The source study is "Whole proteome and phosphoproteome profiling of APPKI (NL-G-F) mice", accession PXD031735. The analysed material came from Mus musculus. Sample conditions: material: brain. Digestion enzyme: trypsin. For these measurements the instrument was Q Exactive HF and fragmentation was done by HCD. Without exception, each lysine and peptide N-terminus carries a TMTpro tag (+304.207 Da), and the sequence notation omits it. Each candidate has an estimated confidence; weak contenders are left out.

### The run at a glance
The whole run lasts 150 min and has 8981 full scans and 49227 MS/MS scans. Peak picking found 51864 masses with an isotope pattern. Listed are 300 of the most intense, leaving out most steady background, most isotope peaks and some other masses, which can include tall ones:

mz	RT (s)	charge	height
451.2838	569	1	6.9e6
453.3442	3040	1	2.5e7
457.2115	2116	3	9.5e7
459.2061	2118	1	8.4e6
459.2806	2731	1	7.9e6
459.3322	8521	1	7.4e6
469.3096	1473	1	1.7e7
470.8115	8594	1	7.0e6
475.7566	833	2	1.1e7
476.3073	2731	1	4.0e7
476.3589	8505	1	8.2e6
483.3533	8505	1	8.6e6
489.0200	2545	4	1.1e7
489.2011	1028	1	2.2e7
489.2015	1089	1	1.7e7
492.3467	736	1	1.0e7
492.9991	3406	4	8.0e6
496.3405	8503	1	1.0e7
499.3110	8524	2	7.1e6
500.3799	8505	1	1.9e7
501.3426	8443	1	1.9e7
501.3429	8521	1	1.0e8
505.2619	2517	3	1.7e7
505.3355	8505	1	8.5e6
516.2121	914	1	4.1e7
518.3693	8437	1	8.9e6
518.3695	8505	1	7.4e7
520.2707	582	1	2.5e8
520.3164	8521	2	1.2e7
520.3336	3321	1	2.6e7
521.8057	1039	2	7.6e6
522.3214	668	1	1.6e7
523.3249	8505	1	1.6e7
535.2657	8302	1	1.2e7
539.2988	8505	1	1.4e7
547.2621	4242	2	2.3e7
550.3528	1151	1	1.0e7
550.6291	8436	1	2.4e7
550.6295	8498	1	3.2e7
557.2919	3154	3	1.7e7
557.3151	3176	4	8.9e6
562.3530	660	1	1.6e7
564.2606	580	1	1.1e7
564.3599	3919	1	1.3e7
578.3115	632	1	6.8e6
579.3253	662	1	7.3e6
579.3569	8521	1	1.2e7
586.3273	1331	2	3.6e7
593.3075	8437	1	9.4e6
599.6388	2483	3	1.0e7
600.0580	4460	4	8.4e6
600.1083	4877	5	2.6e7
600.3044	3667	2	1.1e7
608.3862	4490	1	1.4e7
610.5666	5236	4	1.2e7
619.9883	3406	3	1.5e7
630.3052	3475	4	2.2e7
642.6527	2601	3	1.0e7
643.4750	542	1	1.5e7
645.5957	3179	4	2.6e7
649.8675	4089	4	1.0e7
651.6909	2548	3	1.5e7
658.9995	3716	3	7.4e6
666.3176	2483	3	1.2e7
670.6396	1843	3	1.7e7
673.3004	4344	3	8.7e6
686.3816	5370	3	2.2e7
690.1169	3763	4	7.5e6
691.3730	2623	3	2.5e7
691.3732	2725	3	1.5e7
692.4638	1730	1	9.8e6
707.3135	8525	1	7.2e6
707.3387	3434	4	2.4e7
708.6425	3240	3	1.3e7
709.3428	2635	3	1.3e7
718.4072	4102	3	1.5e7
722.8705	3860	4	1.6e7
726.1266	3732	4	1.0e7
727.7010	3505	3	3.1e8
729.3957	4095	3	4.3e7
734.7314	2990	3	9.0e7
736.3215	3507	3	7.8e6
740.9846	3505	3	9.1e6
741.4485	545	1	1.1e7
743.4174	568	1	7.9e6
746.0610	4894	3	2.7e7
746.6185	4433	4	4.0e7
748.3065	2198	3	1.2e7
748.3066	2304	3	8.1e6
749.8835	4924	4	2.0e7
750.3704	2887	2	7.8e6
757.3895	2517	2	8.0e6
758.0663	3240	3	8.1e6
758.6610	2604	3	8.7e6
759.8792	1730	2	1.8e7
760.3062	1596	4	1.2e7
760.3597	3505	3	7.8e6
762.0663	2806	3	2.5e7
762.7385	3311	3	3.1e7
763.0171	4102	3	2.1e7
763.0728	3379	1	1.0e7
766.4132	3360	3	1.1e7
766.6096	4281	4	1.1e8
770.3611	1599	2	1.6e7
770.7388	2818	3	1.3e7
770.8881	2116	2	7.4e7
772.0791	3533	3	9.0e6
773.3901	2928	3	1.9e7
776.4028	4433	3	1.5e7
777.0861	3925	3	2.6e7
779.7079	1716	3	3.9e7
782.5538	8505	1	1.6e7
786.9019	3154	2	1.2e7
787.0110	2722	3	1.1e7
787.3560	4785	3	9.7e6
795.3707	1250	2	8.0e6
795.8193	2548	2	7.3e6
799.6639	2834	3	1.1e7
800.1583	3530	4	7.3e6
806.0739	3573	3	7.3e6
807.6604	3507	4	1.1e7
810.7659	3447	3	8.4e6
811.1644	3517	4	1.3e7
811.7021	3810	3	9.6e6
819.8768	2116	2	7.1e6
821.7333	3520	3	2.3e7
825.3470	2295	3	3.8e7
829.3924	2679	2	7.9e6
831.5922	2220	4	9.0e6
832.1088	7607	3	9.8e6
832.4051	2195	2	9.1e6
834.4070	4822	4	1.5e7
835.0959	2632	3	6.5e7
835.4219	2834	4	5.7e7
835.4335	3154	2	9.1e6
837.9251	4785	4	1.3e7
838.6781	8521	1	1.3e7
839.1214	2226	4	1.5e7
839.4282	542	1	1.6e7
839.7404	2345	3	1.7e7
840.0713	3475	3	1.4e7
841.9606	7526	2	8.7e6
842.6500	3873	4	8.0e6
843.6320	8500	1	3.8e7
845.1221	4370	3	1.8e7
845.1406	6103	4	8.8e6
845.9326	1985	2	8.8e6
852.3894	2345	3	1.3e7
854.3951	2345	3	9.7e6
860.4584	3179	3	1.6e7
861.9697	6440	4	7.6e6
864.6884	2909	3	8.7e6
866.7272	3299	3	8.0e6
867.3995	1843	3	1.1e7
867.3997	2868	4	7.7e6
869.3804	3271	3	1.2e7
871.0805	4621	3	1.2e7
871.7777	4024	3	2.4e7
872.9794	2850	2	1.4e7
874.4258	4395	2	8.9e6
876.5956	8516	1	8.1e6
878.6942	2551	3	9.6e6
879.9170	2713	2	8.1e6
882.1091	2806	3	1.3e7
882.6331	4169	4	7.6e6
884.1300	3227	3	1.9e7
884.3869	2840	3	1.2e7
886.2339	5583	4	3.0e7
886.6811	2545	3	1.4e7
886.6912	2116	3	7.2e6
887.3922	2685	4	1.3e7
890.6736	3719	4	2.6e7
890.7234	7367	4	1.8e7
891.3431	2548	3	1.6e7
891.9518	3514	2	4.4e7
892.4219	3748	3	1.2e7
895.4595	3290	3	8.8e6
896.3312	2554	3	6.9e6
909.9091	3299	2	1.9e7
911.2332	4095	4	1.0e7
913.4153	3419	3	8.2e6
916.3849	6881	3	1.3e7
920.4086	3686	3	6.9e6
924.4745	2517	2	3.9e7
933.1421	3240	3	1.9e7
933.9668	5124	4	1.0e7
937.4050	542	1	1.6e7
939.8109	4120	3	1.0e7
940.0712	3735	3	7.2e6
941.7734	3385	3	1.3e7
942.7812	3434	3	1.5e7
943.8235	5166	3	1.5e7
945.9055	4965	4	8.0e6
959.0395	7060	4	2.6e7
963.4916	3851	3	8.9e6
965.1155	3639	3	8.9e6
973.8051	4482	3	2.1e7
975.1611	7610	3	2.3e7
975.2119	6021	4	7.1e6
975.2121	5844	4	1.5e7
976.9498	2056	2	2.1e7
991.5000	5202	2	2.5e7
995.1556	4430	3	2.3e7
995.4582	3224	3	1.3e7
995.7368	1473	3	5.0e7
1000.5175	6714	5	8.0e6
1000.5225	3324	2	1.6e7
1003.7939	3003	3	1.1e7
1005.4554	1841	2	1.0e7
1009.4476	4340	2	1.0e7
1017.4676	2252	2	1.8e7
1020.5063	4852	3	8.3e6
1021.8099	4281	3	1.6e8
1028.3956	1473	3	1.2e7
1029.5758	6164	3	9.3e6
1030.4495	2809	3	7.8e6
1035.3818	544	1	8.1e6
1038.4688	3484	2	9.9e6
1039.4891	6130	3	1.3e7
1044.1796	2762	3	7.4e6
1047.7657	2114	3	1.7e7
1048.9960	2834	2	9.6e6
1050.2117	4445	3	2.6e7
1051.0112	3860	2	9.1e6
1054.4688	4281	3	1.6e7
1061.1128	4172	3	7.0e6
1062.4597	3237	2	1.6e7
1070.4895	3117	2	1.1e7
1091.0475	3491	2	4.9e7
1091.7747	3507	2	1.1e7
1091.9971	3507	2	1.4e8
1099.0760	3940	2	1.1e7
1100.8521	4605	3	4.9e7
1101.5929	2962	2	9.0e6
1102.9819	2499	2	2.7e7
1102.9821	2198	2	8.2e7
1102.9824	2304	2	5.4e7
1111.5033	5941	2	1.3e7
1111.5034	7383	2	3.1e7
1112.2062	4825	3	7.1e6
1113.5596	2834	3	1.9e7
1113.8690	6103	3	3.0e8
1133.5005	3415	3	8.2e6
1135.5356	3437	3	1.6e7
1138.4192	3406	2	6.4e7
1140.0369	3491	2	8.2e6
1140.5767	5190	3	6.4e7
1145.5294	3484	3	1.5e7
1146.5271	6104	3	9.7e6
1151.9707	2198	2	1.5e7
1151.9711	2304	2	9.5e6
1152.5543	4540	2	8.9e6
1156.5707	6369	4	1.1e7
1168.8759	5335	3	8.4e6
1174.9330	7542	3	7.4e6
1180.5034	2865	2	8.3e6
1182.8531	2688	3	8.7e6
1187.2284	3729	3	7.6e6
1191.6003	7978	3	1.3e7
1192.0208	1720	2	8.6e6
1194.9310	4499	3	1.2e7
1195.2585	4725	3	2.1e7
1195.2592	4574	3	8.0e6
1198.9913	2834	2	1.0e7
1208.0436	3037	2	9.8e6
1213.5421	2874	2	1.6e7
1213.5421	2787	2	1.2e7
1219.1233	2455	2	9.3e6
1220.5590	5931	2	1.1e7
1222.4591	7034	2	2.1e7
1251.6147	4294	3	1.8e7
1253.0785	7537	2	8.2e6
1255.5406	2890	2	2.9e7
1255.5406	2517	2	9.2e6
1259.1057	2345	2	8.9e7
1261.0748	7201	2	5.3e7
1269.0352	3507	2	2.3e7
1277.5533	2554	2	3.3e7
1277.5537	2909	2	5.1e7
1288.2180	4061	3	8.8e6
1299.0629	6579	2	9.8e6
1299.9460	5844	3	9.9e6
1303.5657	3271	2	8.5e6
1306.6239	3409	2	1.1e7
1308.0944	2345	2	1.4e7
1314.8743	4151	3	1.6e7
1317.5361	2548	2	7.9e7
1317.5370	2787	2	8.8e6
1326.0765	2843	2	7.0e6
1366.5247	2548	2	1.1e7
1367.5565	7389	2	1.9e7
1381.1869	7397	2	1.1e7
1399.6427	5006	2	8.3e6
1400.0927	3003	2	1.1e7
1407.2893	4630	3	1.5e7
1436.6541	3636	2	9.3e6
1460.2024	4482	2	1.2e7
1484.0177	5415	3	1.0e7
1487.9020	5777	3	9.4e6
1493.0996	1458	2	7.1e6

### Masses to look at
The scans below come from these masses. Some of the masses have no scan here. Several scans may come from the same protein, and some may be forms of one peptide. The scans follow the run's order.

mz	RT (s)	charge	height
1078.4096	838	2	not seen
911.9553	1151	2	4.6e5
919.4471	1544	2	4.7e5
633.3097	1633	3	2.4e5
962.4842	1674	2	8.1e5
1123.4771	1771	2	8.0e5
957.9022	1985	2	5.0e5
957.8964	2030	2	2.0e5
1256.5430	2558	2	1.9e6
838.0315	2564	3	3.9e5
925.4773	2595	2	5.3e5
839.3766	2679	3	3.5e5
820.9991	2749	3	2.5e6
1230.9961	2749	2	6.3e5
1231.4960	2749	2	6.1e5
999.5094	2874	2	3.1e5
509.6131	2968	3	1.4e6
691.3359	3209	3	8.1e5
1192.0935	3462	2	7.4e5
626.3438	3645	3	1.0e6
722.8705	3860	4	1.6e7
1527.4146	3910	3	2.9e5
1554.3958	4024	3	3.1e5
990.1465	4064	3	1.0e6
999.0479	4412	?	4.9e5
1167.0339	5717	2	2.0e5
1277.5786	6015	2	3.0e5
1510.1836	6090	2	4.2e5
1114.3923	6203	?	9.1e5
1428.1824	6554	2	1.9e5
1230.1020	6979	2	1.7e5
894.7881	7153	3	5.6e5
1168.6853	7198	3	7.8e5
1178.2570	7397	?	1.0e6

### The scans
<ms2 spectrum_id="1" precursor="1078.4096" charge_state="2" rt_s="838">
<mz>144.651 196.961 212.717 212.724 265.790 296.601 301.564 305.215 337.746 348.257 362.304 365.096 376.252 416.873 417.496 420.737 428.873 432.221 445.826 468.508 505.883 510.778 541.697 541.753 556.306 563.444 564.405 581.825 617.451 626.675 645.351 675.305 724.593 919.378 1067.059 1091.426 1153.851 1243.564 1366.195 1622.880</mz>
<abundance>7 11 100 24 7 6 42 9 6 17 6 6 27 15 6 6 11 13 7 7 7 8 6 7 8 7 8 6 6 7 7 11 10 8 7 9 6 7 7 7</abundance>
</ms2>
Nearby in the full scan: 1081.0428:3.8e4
Best match: APES[Phospho]DT[Phospho]GDEDQDQER
Match probability: 90%
Peak identities:
  432.221 y3
  675.305 y5
  919.378 y7
  1091.426 y9
  376.252 b1
  348.257 a1
  305.215 intact tag

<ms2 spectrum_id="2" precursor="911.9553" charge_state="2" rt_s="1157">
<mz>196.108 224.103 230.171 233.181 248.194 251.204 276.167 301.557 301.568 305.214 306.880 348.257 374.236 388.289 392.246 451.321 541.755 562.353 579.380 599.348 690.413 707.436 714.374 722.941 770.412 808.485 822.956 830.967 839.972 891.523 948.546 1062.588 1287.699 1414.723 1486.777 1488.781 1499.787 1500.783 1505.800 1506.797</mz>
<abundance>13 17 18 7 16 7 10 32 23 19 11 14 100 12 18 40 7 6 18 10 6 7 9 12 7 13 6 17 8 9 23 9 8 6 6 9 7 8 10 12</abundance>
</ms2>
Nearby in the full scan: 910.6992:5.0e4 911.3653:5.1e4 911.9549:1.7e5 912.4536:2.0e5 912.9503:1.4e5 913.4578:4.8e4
Best match: S[Phospho]PQNGM[Oxidation]TQQK
Match probability: 99%
Peak identities:
  451.321 y1
  579.380 y2
  707.436 y3
  808.485 y4
  562.353 y2-NH3
  690.413 y3-NH3
  891.523 y5-CH4SO
  948.546 y6-CH4SO
  1062.588 y7-CH4SO
  1287.699 y9-CH4SO
  599.348 b3-H3PO4
  770.412 b5-H3PO4
  305.214 intact tag

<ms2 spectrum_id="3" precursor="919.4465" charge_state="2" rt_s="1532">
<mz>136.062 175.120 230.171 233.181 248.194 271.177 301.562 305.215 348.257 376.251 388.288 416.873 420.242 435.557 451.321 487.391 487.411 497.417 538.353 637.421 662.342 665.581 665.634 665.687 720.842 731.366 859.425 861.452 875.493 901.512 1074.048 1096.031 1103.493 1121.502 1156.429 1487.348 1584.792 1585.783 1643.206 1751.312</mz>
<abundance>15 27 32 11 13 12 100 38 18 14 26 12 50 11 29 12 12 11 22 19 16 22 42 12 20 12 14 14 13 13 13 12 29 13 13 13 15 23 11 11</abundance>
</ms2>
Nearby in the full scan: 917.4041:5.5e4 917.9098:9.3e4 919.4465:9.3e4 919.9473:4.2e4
Best match: DQGGS[Phospho]QEDVSK
Match probability: 99%
Peak identities:
  451.321 y1
  538.353 y2
  637.421 y3
  420.242 b1
  662.342 b4
  731.366 b5-H3PO4
  859.425 b6-H3PO4
  1103.493 b8-H3PO4
  305.215 intact tag

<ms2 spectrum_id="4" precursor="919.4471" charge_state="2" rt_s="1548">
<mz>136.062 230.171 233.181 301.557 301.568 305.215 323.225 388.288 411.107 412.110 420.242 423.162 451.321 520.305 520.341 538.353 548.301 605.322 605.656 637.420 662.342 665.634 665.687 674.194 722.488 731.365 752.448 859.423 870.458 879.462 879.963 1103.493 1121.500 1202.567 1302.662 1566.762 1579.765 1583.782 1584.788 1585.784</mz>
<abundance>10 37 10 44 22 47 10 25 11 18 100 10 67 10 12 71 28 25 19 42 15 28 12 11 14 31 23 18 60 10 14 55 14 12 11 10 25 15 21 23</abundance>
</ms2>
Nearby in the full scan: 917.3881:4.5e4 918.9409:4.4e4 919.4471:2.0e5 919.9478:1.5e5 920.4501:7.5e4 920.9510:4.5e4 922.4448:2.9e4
The same precursor as scan 3 and at about the same time. Recurring here: that scan's b1, b4, y1, y2 and y3.
Best match: DQGGS[Phospho]QEDVSK
Match probability: 99%
Peak identities:
  451.321 y1
  538.353 y2
  637.420 y3
  752.448 y4
  420.242 b1
  548.301 b2
  605.322 b3
  662.342 b4
  520.341 y2-H2O
  731.365 b5-H3PO4
  859.423 b6-H3PO4
  1103.493 b8-H3PO4
  1202.567 b9-H3PO4
  520.305 a2
  870.458 prec-H3PO4++
  305.215 intact tag

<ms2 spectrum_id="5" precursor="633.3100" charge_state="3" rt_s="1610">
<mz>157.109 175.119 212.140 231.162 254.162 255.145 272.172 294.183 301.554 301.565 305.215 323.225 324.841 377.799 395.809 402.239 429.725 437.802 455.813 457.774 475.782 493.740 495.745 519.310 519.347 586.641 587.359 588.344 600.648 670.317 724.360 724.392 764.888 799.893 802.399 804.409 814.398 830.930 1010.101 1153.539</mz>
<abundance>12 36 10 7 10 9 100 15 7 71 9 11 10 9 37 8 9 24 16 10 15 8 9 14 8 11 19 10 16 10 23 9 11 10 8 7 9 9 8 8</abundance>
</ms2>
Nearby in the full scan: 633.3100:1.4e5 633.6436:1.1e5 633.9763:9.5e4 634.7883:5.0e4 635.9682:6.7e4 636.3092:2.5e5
Best match: RGS[Phospho]PEEATEREPR
Match probability: 90%
Peak identities:
  175.119 y1
  272.172 y2
  429.725 y7++
  231.162 b1++
  157.109 y1-H2O
  254.162 y2-H2O
  255.145 y2-NH3
  670.317 y12-H3PO4++
  587.359 b3-H3PO4
  294.183 b3-H3PO4++
  764.888 b11-H3PO4++
  600.648 prec-H3PO4+++
  305.215 intact tag

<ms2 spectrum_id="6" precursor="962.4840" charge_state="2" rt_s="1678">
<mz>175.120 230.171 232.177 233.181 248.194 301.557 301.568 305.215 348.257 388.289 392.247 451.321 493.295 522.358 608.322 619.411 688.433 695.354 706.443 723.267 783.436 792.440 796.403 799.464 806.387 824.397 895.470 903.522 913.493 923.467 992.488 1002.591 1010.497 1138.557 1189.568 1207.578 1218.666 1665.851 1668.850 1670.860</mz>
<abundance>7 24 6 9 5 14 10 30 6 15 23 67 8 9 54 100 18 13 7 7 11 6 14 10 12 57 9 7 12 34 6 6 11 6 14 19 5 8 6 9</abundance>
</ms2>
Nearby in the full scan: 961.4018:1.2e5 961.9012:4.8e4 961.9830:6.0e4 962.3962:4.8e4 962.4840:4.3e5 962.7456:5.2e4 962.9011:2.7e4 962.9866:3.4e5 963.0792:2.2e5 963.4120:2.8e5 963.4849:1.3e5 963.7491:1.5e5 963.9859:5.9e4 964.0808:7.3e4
Best match: STDSEVSQS[Phospho]PAK
Match probability: 99%
Peak identities:
  451.321 y1
  522.358 y2
  619.411 y3
  392.247 b1
  493.295 b2
  608.322 b3
  695.354 b4
  824.397 b5
  923.467 b6
  1010.497 b7
  1138.557 b8
  688.433 y4-H3PO4
  903.522 y6-H3PO4
  1002.591 y7-H3PO4
  1218.666 y9-H3PO4
  806.387 b5-H2O
  992.488 b7-H2O
  1207.578 b9-H3PO4
  796.403 a5
  895.470 a6
  913.493 prec-H3PO4++
  305.215 intact tag

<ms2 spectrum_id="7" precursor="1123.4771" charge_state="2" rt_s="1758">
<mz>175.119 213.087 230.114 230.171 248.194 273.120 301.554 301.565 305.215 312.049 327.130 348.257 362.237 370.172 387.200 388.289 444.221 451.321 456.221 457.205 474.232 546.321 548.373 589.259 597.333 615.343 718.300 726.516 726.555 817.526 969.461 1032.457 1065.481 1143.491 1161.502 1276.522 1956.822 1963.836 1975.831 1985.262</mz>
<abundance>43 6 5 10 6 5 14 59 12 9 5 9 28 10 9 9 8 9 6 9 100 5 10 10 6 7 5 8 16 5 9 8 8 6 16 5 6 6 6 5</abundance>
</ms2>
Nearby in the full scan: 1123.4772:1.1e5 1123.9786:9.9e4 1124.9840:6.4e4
Best match: GPSS[Phospho]QEDESGGLEDSPDR
Match probability: 95%
Peak identities:
  175.119 y1
  387.200 y3
  474.232 y4
  589.259 y5
  718.300 y6
  1032.457 y10
  1161.502 y11
  1276.522 y12
  362.237 b1
  546.321 b3
  1956.822 b16
  273.120 y2-NH3
  370.172 y3-NH3
  456.221 y4-H2O
  457.205 y4-NH3
  1143.491 y11-H2O
  615.343 b4-H3PO4
  213.087 int(PD)
  305.215 intact tag

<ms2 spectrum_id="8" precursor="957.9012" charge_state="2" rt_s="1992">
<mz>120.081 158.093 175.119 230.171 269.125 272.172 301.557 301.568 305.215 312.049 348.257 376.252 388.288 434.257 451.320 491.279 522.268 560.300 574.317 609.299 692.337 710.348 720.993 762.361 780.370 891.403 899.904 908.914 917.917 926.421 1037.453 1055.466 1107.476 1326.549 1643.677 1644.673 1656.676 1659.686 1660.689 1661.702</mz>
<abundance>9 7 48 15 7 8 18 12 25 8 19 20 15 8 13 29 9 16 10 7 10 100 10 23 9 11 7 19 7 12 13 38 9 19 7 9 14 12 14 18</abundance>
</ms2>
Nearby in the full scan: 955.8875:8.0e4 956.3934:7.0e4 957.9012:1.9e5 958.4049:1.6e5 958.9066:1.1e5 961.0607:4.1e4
Best match: ADS[Phospho]SDETDTSFAER
Match probability: 90%
Competing matches: ADSS[Phospho]DETDTSFAER, probability 10%
Peak identities for the first candidate:
  175.119 y1
  522.268 y4
  609.299 y5
  710.348 y6
  926.421 y8
  1055.466 y9
  376.252 b1
  491.279 b2
  158.093 y1-NH3
  692.337 y6-H2O
  1037.453 y9-H2O
  1326.549 y12-H3PO4
  560.300 b3-H3PO4
  762.361 b5-H3PO4
  891.403 b6-H3PO4
  1107.476 b8-H3PO4
  348.257 a1
  908.914 prec-H3PO4++
  120.081 Imm-F
  305.215 intact tag

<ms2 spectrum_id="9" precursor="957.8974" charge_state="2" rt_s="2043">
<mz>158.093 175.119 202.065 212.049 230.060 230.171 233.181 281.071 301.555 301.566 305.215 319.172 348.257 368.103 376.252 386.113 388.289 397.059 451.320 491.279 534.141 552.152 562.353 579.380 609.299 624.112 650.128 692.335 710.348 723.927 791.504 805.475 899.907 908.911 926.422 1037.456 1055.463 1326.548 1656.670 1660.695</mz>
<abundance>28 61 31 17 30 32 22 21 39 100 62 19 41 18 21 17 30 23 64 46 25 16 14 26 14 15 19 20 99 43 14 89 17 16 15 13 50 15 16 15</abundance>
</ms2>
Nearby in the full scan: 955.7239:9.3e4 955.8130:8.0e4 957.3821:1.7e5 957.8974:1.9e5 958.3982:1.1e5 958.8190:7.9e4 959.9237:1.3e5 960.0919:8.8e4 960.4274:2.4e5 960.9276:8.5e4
The same precursor as scan 8. A modification may sit on another residue here, which would move the fragments between the two sites. The peaks in common include that scan's b1, b2, y1, y5, y6, y8 and y9.
Best match: ADSS[Phospho]DETDTSFAER
Match probability: 50%
Competing matches: ADS[Phospho]SDETDTSFAER, probability 45%
Peak identities for the first candidate:
  175.119 y1
  609.299 y5
  710.348 y6
  926.422 y8
  1055.463 y9
  376.252 b1
  491.279 b2
  158.093 y1-NH3
  692.335 y6-H2O
  1037.456 y9-H2O
  1326.548 y12-H3PO4
  348.257 a1
  908.911 prec-H3PO4++
  305.215 intact tag

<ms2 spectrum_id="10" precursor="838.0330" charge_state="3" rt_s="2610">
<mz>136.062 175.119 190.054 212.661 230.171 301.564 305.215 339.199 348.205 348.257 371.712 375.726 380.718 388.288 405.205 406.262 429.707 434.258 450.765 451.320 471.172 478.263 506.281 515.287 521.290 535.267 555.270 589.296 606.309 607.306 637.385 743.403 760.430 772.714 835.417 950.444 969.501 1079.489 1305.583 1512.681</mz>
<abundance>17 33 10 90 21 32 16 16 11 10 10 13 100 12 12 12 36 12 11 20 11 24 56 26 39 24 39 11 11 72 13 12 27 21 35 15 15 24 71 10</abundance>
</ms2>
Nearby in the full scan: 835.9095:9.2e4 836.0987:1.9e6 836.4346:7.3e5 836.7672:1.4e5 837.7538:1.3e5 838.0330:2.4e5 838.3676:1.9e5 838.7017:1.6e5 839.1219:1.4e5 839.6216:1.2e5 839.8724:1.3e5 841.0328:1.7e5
Best match: TDRT[Phospho]PAT[Phospho]PEEDLDETTTR
Match probability: 99%
Peak identities:
  175.119 y1
  478.263 y4
  607.306 y5
  835.417 y7
  950.444 y8
  1079.489 y9
  1305.583 y11
  406.262 b1
  521.290 b2
  339.199 b3++
  429.707 b4++
  589.296 y5-H2O
  760.430 b4-H3PO4
  380.718 b4-H3PO4++
  555.270 b7-H3PO4++
  471.172 int(PEED)
  305.215 intact tag

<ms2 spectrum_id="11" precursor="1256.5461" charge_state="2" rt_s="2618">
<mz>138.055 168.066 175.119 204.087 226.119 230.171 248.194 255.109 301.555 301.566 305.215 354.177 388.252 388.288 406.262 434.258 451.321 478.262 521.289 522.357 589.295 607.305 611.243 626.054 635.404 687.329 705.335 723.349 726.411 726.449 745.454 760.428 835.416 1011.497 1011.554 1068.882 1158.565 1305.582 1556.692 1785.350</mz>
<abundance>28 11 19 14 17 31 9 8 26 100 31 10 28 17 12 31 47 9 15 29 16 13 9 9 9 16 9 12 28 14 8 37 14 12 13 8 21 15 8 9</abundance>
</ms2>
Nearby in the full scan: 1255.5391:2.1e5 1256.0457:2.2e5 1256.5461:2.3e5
Same neutral mass as scan 10, at another charge and at about the same time. The peaks in common include scan 10's b1, b2, y1, y4, y5, y7 and y11.
Best match: TDRT[Phospho]PAT[Phospho]PEEDLDETTTR
Match probability: 90%
Peak identities:
  175.119 y1
  478.262 y4
  607.305 y5
  835.416 y7
  1305.582 y11
  406.262 b1
  521.289 b2
  589.295 y5-H2O
  760.428 b4-H3PO4
  305.215 intact tag

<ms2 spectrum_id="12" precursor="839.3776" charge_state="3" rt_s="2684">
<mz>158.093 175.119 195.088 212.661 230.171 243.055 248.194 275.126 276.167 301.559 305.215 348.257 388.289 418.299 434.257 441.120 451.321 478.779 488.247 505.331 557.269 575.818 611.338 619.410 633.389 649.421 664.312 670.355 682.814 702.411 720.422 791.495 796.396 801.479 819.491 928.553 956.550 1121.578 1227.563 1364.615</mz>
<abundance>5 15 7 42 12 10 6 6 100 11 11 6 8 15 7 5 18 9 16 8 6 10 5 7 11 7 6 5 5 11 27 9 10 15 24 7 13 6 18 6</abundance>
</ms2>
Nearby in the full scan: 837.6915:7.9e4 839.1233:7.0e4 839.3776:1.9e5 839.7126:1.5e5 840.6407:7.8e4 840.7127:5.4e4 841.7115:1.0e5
Best match: LSQSVHHGASSEGS[Phospho]LS[Phospho]PDTR
Match probability: 50%
Competing matches: LSQSVHHGASS[Phospho]EGSLS[Phospho]PDTR, probability 25%; LSQSVHHGAS[Phospho]SEGSLS[Phospho]PDTR, probability 20%
Peak identities for the first candidate:
  175.119 y1
  276.167 y2
  488.247 y4
  418.299 b1
  505.331 b2
  633.389 b3
  720.422 b4
  819.491 b5
  956.550 b6
  478.779 b6++
  575.818 b8++
  611.338 b9++
  158.093 y1-NH3
  557.269 y5-H3PO4
  670.355 y6-H3PO4
  702.411 b4-H2O
  801.479 b5-H2O
  791.495 a5
  928.553 a6
  195.088 int(HG)
  275.126 int(HH)
  305.215 intact tag

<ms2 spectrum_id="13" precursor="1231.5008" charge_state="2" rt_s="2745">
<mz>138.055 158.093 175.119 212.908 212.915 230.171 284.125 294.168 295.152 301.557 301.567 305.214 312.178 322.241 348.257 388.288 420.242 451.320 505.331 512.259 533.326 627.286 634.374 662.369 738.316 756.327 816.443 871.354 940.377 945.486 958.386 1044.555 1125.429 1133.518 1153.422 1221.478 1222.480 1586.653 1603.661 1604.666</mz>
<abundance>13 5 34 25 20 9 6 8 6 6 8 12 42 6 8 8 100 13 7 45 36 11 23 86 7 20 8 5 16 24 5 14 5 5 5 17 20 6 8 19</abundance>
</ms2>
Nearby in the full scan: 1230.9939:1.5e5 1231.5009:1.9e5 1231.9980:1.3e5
Best match: DLEPGEVPS[Phospho]DS[Phospho]DEDAEHR picked at isotope +1
Match probability: 99%
Peak identities:
  175.119 y1
  312.178 y2
  512.259 y4
  627.286 y5
  756.327 y6
  871.354 y7
  420.242 b1
  533.326 b2
  662.369 b3
  816.443 b5
  945.486 b6
  1044.555 b7
  158.093 y1-NH3
  294.168 y2-H2O
  295.152 y2-NH3
  738.316 y6-H2O
  940.377 y8-H3PO4
  505.331 a2
  634.374 a3
  1222.480 prec-NH3++
  284.125 int(EPG)
  305.214 intact tag

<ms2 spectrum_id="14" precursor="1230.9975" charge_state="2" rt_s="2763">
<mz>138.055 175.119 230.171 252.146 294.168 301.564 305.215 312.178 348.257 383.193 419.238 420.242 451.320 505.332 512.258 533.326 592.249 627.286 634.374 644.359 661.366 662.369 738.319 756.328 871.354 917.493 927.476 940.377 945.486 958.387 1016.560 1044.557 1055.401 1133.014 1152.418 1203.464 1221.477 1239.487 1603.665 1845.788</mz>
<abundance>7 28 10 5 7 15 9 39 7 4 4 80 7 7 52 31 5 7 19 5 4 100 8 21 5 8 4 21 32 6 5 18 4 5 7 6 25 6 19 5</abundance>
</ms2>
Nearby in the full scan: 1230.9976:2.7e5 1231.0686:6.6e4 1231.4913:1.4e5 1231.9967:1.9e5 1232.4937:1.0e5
Best match: DLEPGEVPS[Phospho]DS[Phospho]DEDAEHR
Match probability: 99%
Peak identities:
  175.119 y1
  312.178 y2
  512.258 y4
  627.286 y5
  756.328 y6
  871.354 y7
  420.242 b1
  533.326 b2
  662.369 b3
  945.486 b6
  1044.557 b7
  294.168 y2-H2O
  738.319 y6-H2O
  940.377 y8-H3PO4
  1055.401 y9-H3PO4
  644.359 b3-H2O
  927.476 b6-H2O
  505.332 a2
  634.374 a3
  917.493 a6
  1016.560 a7
  383.193 int(PGEV)
  305.215 intact tag

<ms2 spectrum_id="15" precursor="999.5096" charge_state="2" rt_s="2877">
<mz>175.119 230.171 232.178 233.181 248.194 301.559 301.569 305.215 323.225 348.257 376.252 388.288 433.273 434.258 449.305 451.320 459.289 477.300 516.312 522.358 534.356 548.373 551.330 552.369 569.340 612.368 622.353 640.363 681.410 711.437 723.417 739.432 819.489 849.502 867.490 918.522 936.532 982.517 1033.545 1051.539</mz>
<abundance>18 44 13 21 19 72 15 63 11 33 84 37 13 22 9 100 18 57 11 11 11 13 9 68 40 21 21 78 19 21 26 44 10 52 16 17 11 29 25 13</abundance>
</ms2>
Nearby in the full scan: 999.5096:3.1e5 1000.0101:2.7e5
Best match: ATYVQDS[Phospho]PAETK
Match probability: 99%
Peak identities:
  451.320 y1
  552.369 y2
  681.410 y3
  849.502 y5
  376.252 b1
  477.300 b2
  640.363 b3
  739.432 b4
  867.490 b5
  982.517 b6
  534.356 y2-H2O
  918.522 y6-H3PO4
  1033.545 y7-H3PO4
  459.289 b2-H2O
  622.353 b3-H2O
  1051.539 b7-H3PO4
  348.257 a1
  449.305 a2
  612.368 a3
  711.437 a4
  305.215 intact tag

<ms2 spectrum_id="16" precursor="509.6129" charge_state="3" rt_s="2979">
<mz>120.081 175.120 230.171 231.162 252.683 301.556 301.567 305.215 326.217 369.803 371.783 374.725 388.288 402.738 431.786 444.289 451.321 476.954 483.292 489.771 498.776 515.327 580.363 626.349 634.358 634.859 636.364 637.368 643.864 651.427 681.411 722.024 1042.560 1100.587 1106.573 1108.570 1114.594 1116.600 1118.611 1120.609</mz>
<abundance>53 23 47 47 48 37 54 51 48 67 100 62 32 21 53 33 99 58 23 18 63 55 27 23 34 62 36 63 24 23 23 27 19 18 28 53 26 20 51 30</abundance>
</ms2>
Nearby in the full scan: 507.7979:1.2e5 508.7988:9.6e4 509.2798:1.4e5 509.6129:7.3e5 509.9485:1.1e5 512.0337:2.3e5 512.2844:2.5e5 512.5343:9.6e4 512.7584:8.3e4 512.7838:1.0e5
Best match: RAFS[Phospho]TEK
Match probability: 99%
Peak identities:
  451.321 y1
  580.363 y2
  681.411 y3
  231.162 b1++
  515.327 b2-NH3
  374.725 b4-H3PO4++
  489.771 b6-H3PO4++
  651.427 a3
  476.954 prec-H3PO4+++
  120.081 Imm-F
  305.215 intact tag

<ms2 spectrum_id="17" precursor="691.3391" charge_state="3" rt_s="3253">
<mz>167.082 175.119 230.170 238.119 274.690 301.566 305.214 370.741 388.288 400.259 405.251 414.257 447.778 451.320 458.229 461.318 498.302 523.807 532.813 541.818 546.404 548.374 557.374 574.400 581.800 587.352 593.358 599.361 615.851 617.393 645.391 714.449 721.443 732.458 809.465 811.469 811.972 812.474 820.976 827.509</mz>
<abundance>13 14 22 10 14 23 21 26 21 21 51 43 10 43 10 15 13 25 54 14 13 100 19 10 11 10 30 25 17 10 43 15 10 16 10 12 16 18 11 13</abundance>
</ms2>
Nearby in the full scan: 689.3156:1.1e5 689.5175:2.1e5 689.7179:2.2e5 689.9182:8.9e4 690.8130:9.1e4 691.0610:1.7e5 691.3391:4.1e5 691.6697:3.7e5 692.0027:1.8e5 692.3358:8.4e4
Best match: RLPS[Phospho]SPAS[Phospho]PS[Phospho]PK
Match probability: 55%
Competing matches: RLPSS[Phospho]PAS[Phospho]PS[Phospho]PK, probability 30%
Peak identities for the first candidate:
  451.320 y1
  548.374 y2
  274.690 y2++
  461.318 b1
  574.400 b2
  617.393 y3-H3PO4
  714.449 y4-H3PO4
  557.374 b2-NH3
  370.741 b4-H3PO4++
  827.509 b5-H3PO4
  414.257 b5-H3PO4++
  498.302 b7-H3PO4++
  581.800 b8-H3PO4++
  546.404 a2
  305.214 intact tag

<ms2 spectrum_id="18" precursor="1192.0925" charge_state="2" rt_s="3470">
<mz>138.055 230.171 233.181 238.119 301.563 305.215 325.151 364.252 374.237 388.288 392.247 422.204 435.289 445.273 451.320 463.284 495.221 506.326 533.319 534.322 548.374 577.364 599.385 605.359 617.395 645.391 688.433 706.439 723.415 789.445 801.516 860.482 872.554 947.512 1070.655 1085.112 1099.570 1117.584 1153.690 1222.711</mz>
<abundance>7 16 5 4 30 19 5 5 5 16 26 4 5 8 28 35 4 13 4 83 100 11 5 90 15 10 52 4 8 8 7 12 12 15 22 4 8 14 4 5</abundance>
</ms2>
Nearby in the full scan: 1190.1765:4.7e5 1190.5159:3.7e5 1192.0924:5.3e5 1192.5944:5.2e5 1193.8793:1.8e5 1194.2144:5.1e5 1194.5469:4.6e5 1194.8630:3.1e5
Best match: SAAAPSASST[Phospho]PTAIAS[Phospho]PK
Match probability: 75%
Competing matches: SAAAPSASS[Phospho]TPTAIAS[Phospho]PK, probability 20%
Peak identities for the first candidate:
  451.320 y1
  548.374 y2
  392.247 b1
  463.284 b2
  534.322 b3
  605.359 b4
  789.445 b6
  860.482 b7
  947.512 b8
  617.395 y3-H3PO4
  688.433 y4-H3PO4
  801.516 y5-H3PO4
  872.554 y6-H3PO4
  1070.655 y8-H3PO4
  445.273 b2-H2O
  1117.584 b10-H3PO4
  364.252 a1
  435.289 a2
  506.326 a3
  577.364 a4
  305.215 intact tag

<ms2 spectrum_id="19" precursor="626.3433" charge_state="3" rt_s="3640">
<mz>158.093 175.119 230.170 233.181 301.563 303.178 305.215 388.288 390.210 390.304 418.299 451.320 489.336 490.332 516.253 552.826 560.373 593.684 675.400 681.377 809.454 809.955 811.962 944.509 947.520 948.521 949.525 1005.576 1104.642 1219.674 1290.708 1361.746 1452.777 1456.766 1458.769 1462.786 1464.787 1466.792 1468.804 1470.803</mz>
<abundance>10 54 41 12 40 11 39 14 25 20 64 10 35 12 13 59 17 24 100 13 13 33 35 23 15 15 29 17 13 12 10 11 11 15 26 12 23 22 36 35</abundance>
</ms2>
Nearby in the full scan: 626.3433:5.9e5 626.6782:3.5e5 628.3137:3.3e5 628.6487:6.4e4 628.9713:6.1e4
Best match: LAADVGKGS[Phospho]SQR
Match probability: 95%
Peak identities:
  175.119 y1
  303.178 y2
  390.210 y3
  418.299 b1
  489.336 b2
  560.373 b3
  675.400 b4
  158.093 y1-NH3
  516.253 y5-H3PO4
  1005.576 y7-H3PO4
  1104.642 y8-H3PO4
  552.826 y8-H3PO4++
  1219.674 y9-H3PO4
  1290.708 y10-H3PO4
  1361.746 y11-H3PO4
  681.377 y11-H3PO4++
  390.304 a1
  593.684 prec-H3PO4+++
  490.332 int(GK)
  305.215 intact tag

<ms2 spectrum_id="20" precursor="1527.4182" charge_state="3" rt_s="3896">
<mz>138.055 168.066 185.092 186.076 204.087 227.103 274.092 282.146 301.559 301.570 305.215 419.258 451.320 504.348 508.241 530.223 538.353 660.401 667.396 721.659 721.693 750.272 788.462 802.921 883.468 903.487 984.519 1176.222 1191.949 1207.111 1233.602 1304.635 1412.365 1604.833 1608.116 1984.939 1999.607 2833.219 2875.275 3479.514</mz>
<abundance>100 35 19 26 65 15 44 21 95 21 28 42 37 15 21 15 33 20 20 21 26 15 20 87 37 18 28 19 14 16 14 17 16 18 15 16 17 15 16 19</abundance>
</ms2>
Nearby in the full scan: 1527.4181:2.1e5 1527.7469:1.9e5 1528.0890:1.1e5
Best match: NIQQDNSEAGTQPQVQTDGQQTSQSPPSPELTSEESK picked at isotope +1
Match probability: 85%
Peak identities:
  451.320 y1
  538.353 y2
  667.396 y3
  883.468 y5
  984.519 y6
  1604.833 y12
  802.921 y12++
  419.258 b1
  660.401 b3
  788.462 b4
  903.487 b5
  1233.602 b8
  1304.635 b9
  504.348 a2
  282.146 int(SPP)
  508.241 int(PPSPE)
  305.215 intact tag

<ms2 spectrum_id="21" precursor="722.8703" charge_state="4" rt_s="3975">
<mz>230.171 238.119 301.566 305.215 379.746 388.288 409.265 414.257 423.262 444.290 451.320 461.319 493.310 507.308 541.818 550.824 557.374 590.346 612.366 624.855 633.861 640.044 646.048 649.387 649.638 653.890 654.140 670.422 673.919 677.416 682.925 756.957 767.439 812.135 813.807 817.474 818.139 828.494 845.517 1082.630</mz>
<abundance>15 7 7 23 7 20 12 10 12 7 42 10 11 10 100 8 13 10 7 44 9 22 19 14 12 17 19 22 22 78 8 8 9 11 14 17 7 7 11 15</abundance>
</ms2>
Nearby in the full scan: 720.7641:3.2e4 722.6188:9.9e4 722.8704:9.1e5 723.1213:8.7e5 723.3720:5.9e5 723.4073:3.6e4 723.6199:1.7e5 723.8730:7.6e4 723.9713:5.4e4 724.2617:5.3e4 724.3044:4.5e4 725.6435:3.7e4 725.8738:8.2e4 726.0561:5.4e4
Best match: RLPSSPAS[Phospho]PS[Phospho]PKGT[Phospho]PEK
Match probability: 99%
Peak identities:
  451.320 y1
  677.416 y3
  649.638 y11+++
  461.319 b1
  379.746 b4++
  845.517 b5
  423.262 b5++
  507.308 b7++
  817.474 y5-H3PO4
  673.919 y7-H3PO4++
  557.374 b2-NH3
  828.494 b5-NH3
  414.257 b5-H2O++
  1082.630 b8-H3PO4
  541.818 b8-H3PO4++
  590.346 b9-H3PO4++
  305.215 intact tag

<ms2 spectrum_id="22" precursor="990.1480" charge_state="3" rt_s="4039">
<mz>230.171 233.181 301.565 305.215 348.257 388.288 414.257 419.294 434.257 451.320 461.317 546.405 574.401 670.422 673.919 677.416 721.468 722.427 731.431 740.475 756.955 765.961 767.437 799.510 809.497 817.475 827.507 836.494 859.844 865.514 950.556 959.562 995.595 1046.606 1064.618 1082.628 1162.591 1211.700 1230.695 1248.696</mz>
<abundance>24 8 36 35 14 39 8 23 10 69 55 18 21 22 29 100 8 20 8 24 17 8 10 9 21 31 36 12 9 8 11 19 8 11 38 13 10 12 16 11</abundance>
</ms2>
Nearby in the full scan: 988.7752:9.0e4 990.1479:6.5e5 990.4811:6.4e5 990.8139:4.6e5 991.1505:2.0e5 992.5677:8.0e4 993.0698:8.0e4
Relative to scan 21, this peptide measures about 79.97 Da heavier. Shared peaks include scan 21's b1, y1 and y3.
Best match: RLPSS[Phospho]PAS[Phospho]PS[Phospho]PKGT[Phospho]PEK
Match probability: 55%
Competing matches: RLPS[Phospho]SPAS[Phospho]PS[Phospho]PKGT[Phospho]PEK, probability 15%
Peak identities for the first candidate:
  451.320 y1
  677.416 y3
  461.317 b1
  574.401 b2
  817.475 y5-H3PO4
  673.919 y7-H3PO4++
  740.475 b4-H2O
  827.507 b5-H3PO4
  414.257 b5-H3PO4++
  995.595 b7-H3PO4
  1162.591 b8-H3PO4
  546.405 a2
  305.215 intact tag

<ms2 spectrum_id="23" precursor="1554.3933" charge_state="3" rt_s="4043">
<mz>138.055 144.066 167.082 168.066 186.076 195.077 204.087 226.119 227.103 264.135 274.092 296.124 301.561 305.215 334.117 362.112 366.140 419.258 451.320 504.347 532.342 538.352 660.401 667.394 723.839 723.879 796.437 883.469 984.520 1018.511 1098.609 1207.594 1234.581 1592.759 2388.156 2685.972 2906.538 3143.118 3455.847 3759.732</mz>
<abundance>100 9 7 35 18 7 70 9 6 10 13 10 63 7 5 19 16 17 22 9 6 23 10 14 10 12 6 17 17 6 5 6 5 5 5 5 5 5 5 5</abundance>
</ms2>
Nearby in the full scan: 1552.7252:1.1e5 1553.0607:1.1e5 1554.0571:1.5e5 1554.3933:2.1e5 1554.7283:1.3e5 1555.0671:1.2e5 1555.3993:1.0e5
Best match: NIQQDN[Deamidated]S[Phospho]EAGTQPQVQTDGQQTSQSPPSPELTSEESK picked at isotope +1
Match probability: 70%
Competing matches: NIQQ[Deamidated]DNS[Phospho]EAGTQPQVQTDGQQTSQSPPSPELTSEESK picked at isotope +1, probability 10%
Peak identities for the first candidate:
  451.320 y1
  538.352 y2
  667.394 y3
  796.437 y4
  883.469 y5
  984.520 y6
  419.258 b1
  532.342 b2
  660.401 b3
  1018.511 b6
  504.347 a2
  305.215 intact tag

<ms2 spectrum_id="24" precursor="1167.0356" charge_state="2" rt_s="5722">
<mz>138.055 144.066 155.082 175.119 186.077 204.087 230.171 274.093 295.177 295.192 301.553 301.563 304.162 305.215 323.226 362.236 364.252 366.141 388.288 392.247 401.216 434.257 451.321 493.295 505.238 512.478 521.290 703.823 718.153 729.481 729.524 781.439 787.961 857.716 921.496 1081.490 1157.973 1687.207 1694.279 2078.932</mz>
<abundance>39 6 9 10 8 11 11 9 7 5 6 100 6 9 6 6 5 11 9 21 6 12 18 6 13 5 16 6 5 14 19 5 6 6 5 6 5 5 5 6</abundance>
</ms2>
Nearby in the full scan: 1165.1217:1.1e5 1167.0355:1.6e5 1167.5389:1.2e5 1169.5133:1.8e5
Best match: STS[Phospho]TLYSQFQTAESENR
Match probability: 35%
Competing matches: STST[Phospho]LYSQFQTAESENR, probability 20%; STSTLY[Phospho]SQFQTAESENR, probability 20%; STSTLYS[Phospho]QFQTAESENR, probability 15%
Peak identities for the first candidate:
  175.119 y1
  505.238 y4
  1081.490 y9
  392.247 b1
  493.295 b2
  364.252 a1
  305.215 intact tag

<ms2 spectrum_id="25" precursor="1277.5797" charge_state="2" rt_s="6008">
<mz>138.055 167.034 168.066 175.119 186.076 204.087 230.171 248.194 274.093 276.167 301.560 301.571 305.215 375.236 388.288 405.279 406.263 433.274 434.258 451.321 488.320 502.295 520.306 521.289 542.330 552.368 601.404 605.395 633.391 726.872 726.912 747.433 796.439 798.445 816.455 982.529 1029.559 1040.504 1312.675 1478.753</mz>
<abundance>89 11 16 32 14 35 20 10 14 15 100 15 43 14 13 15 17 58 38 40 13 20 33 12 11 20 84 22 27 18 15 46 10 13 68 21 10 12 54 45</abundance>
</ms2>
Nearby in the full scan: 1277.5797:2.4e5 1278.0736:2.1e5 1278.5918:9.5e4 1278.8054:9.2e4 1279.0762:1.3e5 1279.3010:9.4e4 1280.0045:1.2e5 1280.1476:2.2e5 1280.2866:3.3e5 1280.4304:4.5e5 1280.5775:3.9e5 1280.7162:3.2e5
Best match: QSLNS[Phospho]PS[Phospho]PGETEM[Oxidation]DLLVTR
Match probability: 60%
Competing matches: QSLNS[Phospho]PSPGET[Phospho]EM[Oxidation]DLLVTR, probability 30%
Peak identities for the first candidate:
  175.119 y1
  276.167 y2
  375.236 y3
  488.320 y4
  601.404 y5
  433.274 b1
  520.306 b2
  633.391 b3
  747.433 b4
  1029.559 y9-CH4SO
  1312.675 y12-CH4SO
  502.295 b2-H2O
  816.455 b5-H3PO4
  405.279 a1
  605.395 a3
  305.215 intact tag

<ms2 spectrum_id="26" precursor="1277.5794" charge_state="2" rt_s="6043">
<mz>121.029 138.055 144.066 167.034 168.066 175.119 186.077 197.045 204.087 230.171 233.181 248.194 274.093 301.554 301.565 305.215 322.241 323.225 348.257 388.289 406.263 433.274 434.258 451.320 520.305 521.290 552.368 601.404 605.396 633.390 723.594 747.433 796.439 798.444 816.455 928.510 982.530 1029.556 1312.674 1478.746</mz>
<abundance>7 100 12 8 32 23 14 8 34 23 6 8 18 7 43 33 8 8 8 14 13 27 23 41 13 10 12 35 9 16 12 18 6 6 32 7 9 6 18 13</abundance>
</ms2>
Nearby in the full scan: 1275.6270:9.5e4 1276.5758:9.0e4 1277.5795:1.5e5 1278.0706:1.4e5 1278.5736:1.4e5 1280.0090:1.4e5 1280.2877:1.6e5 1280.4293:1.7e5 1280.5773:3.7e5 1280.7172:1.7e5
Best match: QSLNS[Phospho]PS[Phospho]PGETEM[Oxidation]DLLVTR
Match probability: 50%
Competing matches: QSLNS[Phospho]PSPGET[Phospho]EM[Oxidation]DLLVTR, probability 30%; QSLNSPS[Phospho]PGET[Phospho]EM[Oxidation]DLLVTR, probability 5%
Peak identities for the first candidate:
  175.119 y1
  601.404 y5
  433.274 b1
  520.305 b2
  633.390 b3
  747.433 b4
  928.510 y8-CH4SO
  1029.556 y9-CH4SO
  1312.674 y12-CH4SO
  816.455 b5-H3PO4
  605.396 a3
  305.215 intact tag

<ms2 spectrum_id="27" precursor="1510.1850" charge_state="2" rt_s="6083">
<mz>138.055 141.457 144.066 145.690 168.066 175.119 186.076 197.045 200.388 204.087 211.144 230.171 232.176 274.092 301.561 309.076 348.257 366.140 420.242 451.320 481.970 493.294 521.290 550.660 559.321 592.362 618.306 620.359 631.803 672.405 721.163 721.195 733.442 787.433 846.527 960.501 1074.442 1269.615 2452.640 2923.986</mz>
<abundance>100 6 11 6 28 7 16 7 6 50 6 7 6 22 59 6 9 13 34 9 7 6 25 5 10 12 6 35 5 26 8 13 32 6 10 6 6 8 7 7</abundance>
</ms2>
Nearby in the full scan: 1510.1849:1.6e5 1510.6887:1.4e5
Best match: DTVIIVS[Phospho]EPS[Phospho]EDEESHDLPSVTR picked at isotope +1
Match probability: 85%
Peak identities:
  175.119 y1
  559.321 y5
  672.405 y6
  787.433 y7
  1269.615 y11
  420.242 b1
  521.290 b2
  620.359 b3
  733.442 b4
  846.527 b5
  493.294 a2
  592.362 a3

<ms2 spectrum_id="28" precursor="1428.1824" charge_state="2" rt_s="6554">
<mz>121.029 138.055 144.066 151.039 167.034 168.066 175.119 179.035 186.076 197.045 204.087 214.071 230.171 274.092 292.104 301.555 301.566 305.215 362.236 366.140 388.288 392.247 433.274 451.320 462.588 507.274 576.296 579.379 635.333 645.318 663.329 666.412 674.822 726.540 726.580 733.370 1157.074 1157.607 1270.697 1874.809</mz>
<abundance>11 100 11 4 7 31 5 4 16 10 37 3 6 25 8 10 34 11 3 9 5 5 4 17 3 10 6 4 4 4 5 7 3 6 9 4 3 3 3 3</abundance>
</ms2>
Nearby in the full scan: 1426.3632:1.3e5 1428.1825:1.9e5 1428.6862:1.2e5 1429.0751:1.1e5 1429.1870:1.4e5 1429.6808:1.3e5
Best match: SDS[Phospho]SPEENGQAVLENTFSQK
Match probability: 55%
Competing matches: SDSS[Phospho]PEENGQAVLENTFSQK, probability 35%
Peak identities for the first candidate:
  451.320 y1
  579.379 y2
  666.412 y3
  1157.607 y7
  1270.697 y8
  392.247 b1
  507.274 b2
  576.296 b3-H3PO4
  663.329 b4-H3PO4
  305.215 intact tag

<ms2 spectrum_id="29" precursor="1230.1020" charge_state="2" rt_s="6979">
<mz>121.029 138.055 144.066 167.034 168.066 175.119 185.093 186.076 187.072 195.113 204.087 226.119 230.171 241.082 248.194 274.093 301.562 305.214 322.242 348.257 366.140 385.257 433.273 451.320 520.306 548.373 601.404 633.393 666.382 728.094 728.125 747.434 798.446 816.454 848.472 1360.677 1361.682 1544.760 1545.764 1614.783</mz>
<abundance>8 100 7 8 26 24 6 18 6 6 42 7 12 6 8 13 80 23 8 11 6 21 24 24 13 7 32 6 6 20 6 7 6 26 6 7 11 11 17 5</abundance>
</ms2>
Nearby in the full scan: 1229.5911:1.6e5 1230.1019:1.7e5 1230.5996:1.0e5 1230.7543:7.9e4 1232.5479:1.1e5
Best match: QSLNS[Phospho]PSPGETEMDLLVTR picked at isotope +1
Match probability: 90%
Peak identities:
  175.119 y1
  601.404 y5
  1360.677 y12
  1544.760 y14
  433.273 b1
  520.306 b2
  633.393 b3
  747.434 b4
  816.454 b5-H3PO4
  305.214 intact tag
  1361.682 y12 isotope
  1545.764 y14 isotope

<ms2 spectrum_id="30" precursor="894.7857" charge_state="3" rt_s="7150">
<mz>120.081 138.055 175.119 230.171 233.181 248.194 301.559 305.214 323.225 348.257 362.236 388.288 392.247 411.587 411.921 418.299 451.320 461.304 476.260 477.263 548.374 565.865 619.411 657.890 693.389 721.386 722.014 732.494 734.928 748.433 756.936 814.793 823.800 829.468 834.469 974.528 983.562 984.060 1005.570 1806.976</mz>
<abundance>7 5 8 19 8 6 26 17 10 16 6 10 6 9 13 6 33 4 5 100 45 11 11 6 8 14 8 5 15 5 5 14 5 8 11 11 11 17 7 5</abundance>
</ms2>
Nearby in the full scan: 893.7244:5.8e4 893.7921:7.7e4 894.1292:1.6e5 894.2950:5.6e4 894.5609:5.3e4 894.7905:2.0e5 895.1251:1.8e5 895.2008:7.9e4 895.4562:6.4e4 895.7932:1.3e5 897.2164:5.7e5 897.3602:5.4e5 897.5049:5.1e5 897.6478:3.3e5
Best match: GDPFLAS[Phospho]PTS[Phospho]DREIIAPK
Match probability: 90%
Competing matches: GDPFLAS[Phospho]PT[Phospho]SDREIIAPK, probability 10%
Peak identities for the first candidate:
  451.320 y1
  548.374 y2
  619.411 y3
  732.494 y4
  565.865 y7++
  362.236 b1
  477.263 b2
  721.386 b4
  834.469 b5
  657.890 y9-H3PO4++
  756.936 y11-H3PO4++
  974.528 b7-H3PO4
  693.389 a4
  120.081 Imm-F
  305.214 intact tag

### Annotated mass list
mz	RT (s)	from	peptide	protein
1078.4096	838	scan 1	APES[Phospho]DT[Phospho]GDEDQDQER	Epb41l1
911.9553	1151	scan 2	S[Phospho]PQNGM[Oxidation]TQQK	RIKEN cDNA D430041D05 gene (A0A2R8VKG2)
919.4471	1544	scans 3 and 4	DQGGS[Phospho]QEDVSK	Epb41l1
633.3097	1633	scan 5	RGS[Phospho]PEEATEREPR	Cacna1b
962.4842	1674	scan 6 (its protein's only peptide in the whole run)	STDSEVSQS[Phospho]PAK	Cnot3 (rests on one peptide)
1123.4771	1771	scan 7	GPSS[Phospho]QEDESGGLEDSPDR	Epb41l1
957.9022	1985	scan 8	ADS[Phospho]SDETDTSFAER (site uncertain)	Epb41l1
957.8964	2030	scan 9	ADSS[Phospho]DETDTSFAER (site uncertain)	Epb41l1
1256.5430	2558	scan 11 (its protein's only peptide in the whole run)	TDRT[Phospho]PAT[Phospho]PEEDLDETTTR	Jakmip1 (rests on one peptide)
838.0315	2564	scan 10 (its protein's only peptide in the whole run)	TDRT[Phospho]PAT[Phospho]PEEDLDETTTR	Jakmip1 (rests on one peptide)
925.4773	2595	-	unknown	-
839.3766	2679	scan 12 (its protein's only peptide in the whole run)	LSQSVHHGASSEGS[Phospho]LS[Phospho]PDTR (site uncertain)	Wasf3 (rests on one peptide)
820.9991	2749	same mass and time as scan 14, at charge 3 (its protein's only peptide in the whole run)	DLEPGEVPS[Phospho]DS[Phospho]DEDAEHR	Spen (rests on one peptide)
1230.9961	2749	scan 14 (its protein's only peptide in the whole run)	DLEPGEVPS[Phospho]DS[Phospho]DEDAEHR	Spen (rests on one peptide)
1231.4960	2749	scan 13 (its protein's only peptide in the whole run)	DLEPGEVPS[Phospho]DS[Phospho]DEDAEHR picked at isotope +1	Spen (rests on one peptide)
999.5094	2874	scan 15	ATYVQDS[Phospho]PAETK	Gabra3
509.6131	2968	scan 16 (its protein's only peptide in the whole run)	RAFS[Phospho]TEK	Actr10 (rests on one peptide)
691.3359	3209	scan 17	RLPS[Phospho]SPAS[Phospho]PS[Phospho]PK (site uncertain)	Epb41l1
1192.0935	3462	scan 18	SAAAPSASST[Phospho]PTAIAS[Phospho]PK (site uncertain)	Gabra3
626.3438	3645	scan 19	LAADVGKGS[Phospho]SQR	Slc25a4
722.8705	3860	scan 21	RLPSSPAS[Phospho]PS[Phospho]PKGT[Phospho]PEK	Epb41l1
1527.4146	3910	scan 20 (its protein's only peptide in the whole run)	NIQQDNSEAGTQPQVQTDGQQTSQSPPSPELTSEESK picked at isotope +1	Hsph1 (rests on one peptide)
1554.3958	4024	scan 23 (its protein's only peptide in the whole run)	NIQQDN[Deamidated]S[Phospho]EAGTQPQVQTDGQQTSQSPPSPELTSEESK picked at isotope +1 (uncertain)	Hsph1, if the peptide is right (rests on one peptide)
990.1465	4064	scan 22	RLPSS[Phospho]PAS[Phospho]PS[Phospho]PKGT[Phospho]PEK (uncertain)	Epb41l1, if the peptide is right
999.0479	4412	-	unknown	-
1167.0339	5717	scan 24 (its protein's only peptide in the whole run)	STS[Phospho]TLYSQFQTAESENR (site uncertain)	Sbf1 (rests on one peptide)
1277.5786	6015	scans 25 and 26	QSLNS[Phospho]PS[Phospho]PGETEM[Oxidation]DLLVTR (site uncertain)	RIKEN cDNA D430041D05 gene (A0A2R8VKG2)
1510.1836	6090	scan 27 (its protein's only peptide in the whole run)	DTVIIVS[Phospho]EPS[Phospho]EDEESHDLPSVTR picked at isotope +1	Smarcad1 (rests on one peptide)
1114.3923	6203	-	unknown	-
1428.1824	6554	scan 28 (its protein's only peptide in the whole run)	SDS[Phospho]SPEENGQAVLENTFSQK (site uncertain)	Golgb1 (rests on one peptide)
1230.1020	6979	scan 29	QSLNS[Phospho]PSPGETEMDLLVTR picked at isotope +1	RIKEN cDNA D430041D05 gene (A0A2R8VKG2)
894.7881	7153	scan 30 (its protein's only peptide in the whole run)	GDPFLAS[Phospho]PTS[Phospho]DREIIAPK (site uncertain)	Kcnh2 (rests on one peptide)
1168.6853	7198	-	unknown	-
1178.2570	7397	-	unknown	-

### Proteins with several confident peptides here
- Scans 1, 3, 4, 7, 8, 9, 17 and 21: 6 peptides of Erythrocyte membrane protein band 4.1 like 1 (Epb41l1, E9PV14). These scans cover residues 536-552, 735-748, 1073-1083, 1252-1266 and 1340-1357 of its 1556 residues. Scan 22 may belong here too.
- Scans 2, 25, 26 and 29: 2 peptides of RIKEN cDNA D430041D05 gene (D430041D05Rik, A0A2R8VKG2). These scans cover residues 1561-1570 and 1725-1743 of its 2099 residues.
- Scans 15 and 18: 2 peptides of Gamma-aminobutyric acid receptor subunit alpha-3 (Gabra3, P26049). These scans cover residues 418-447 of its 492 residues.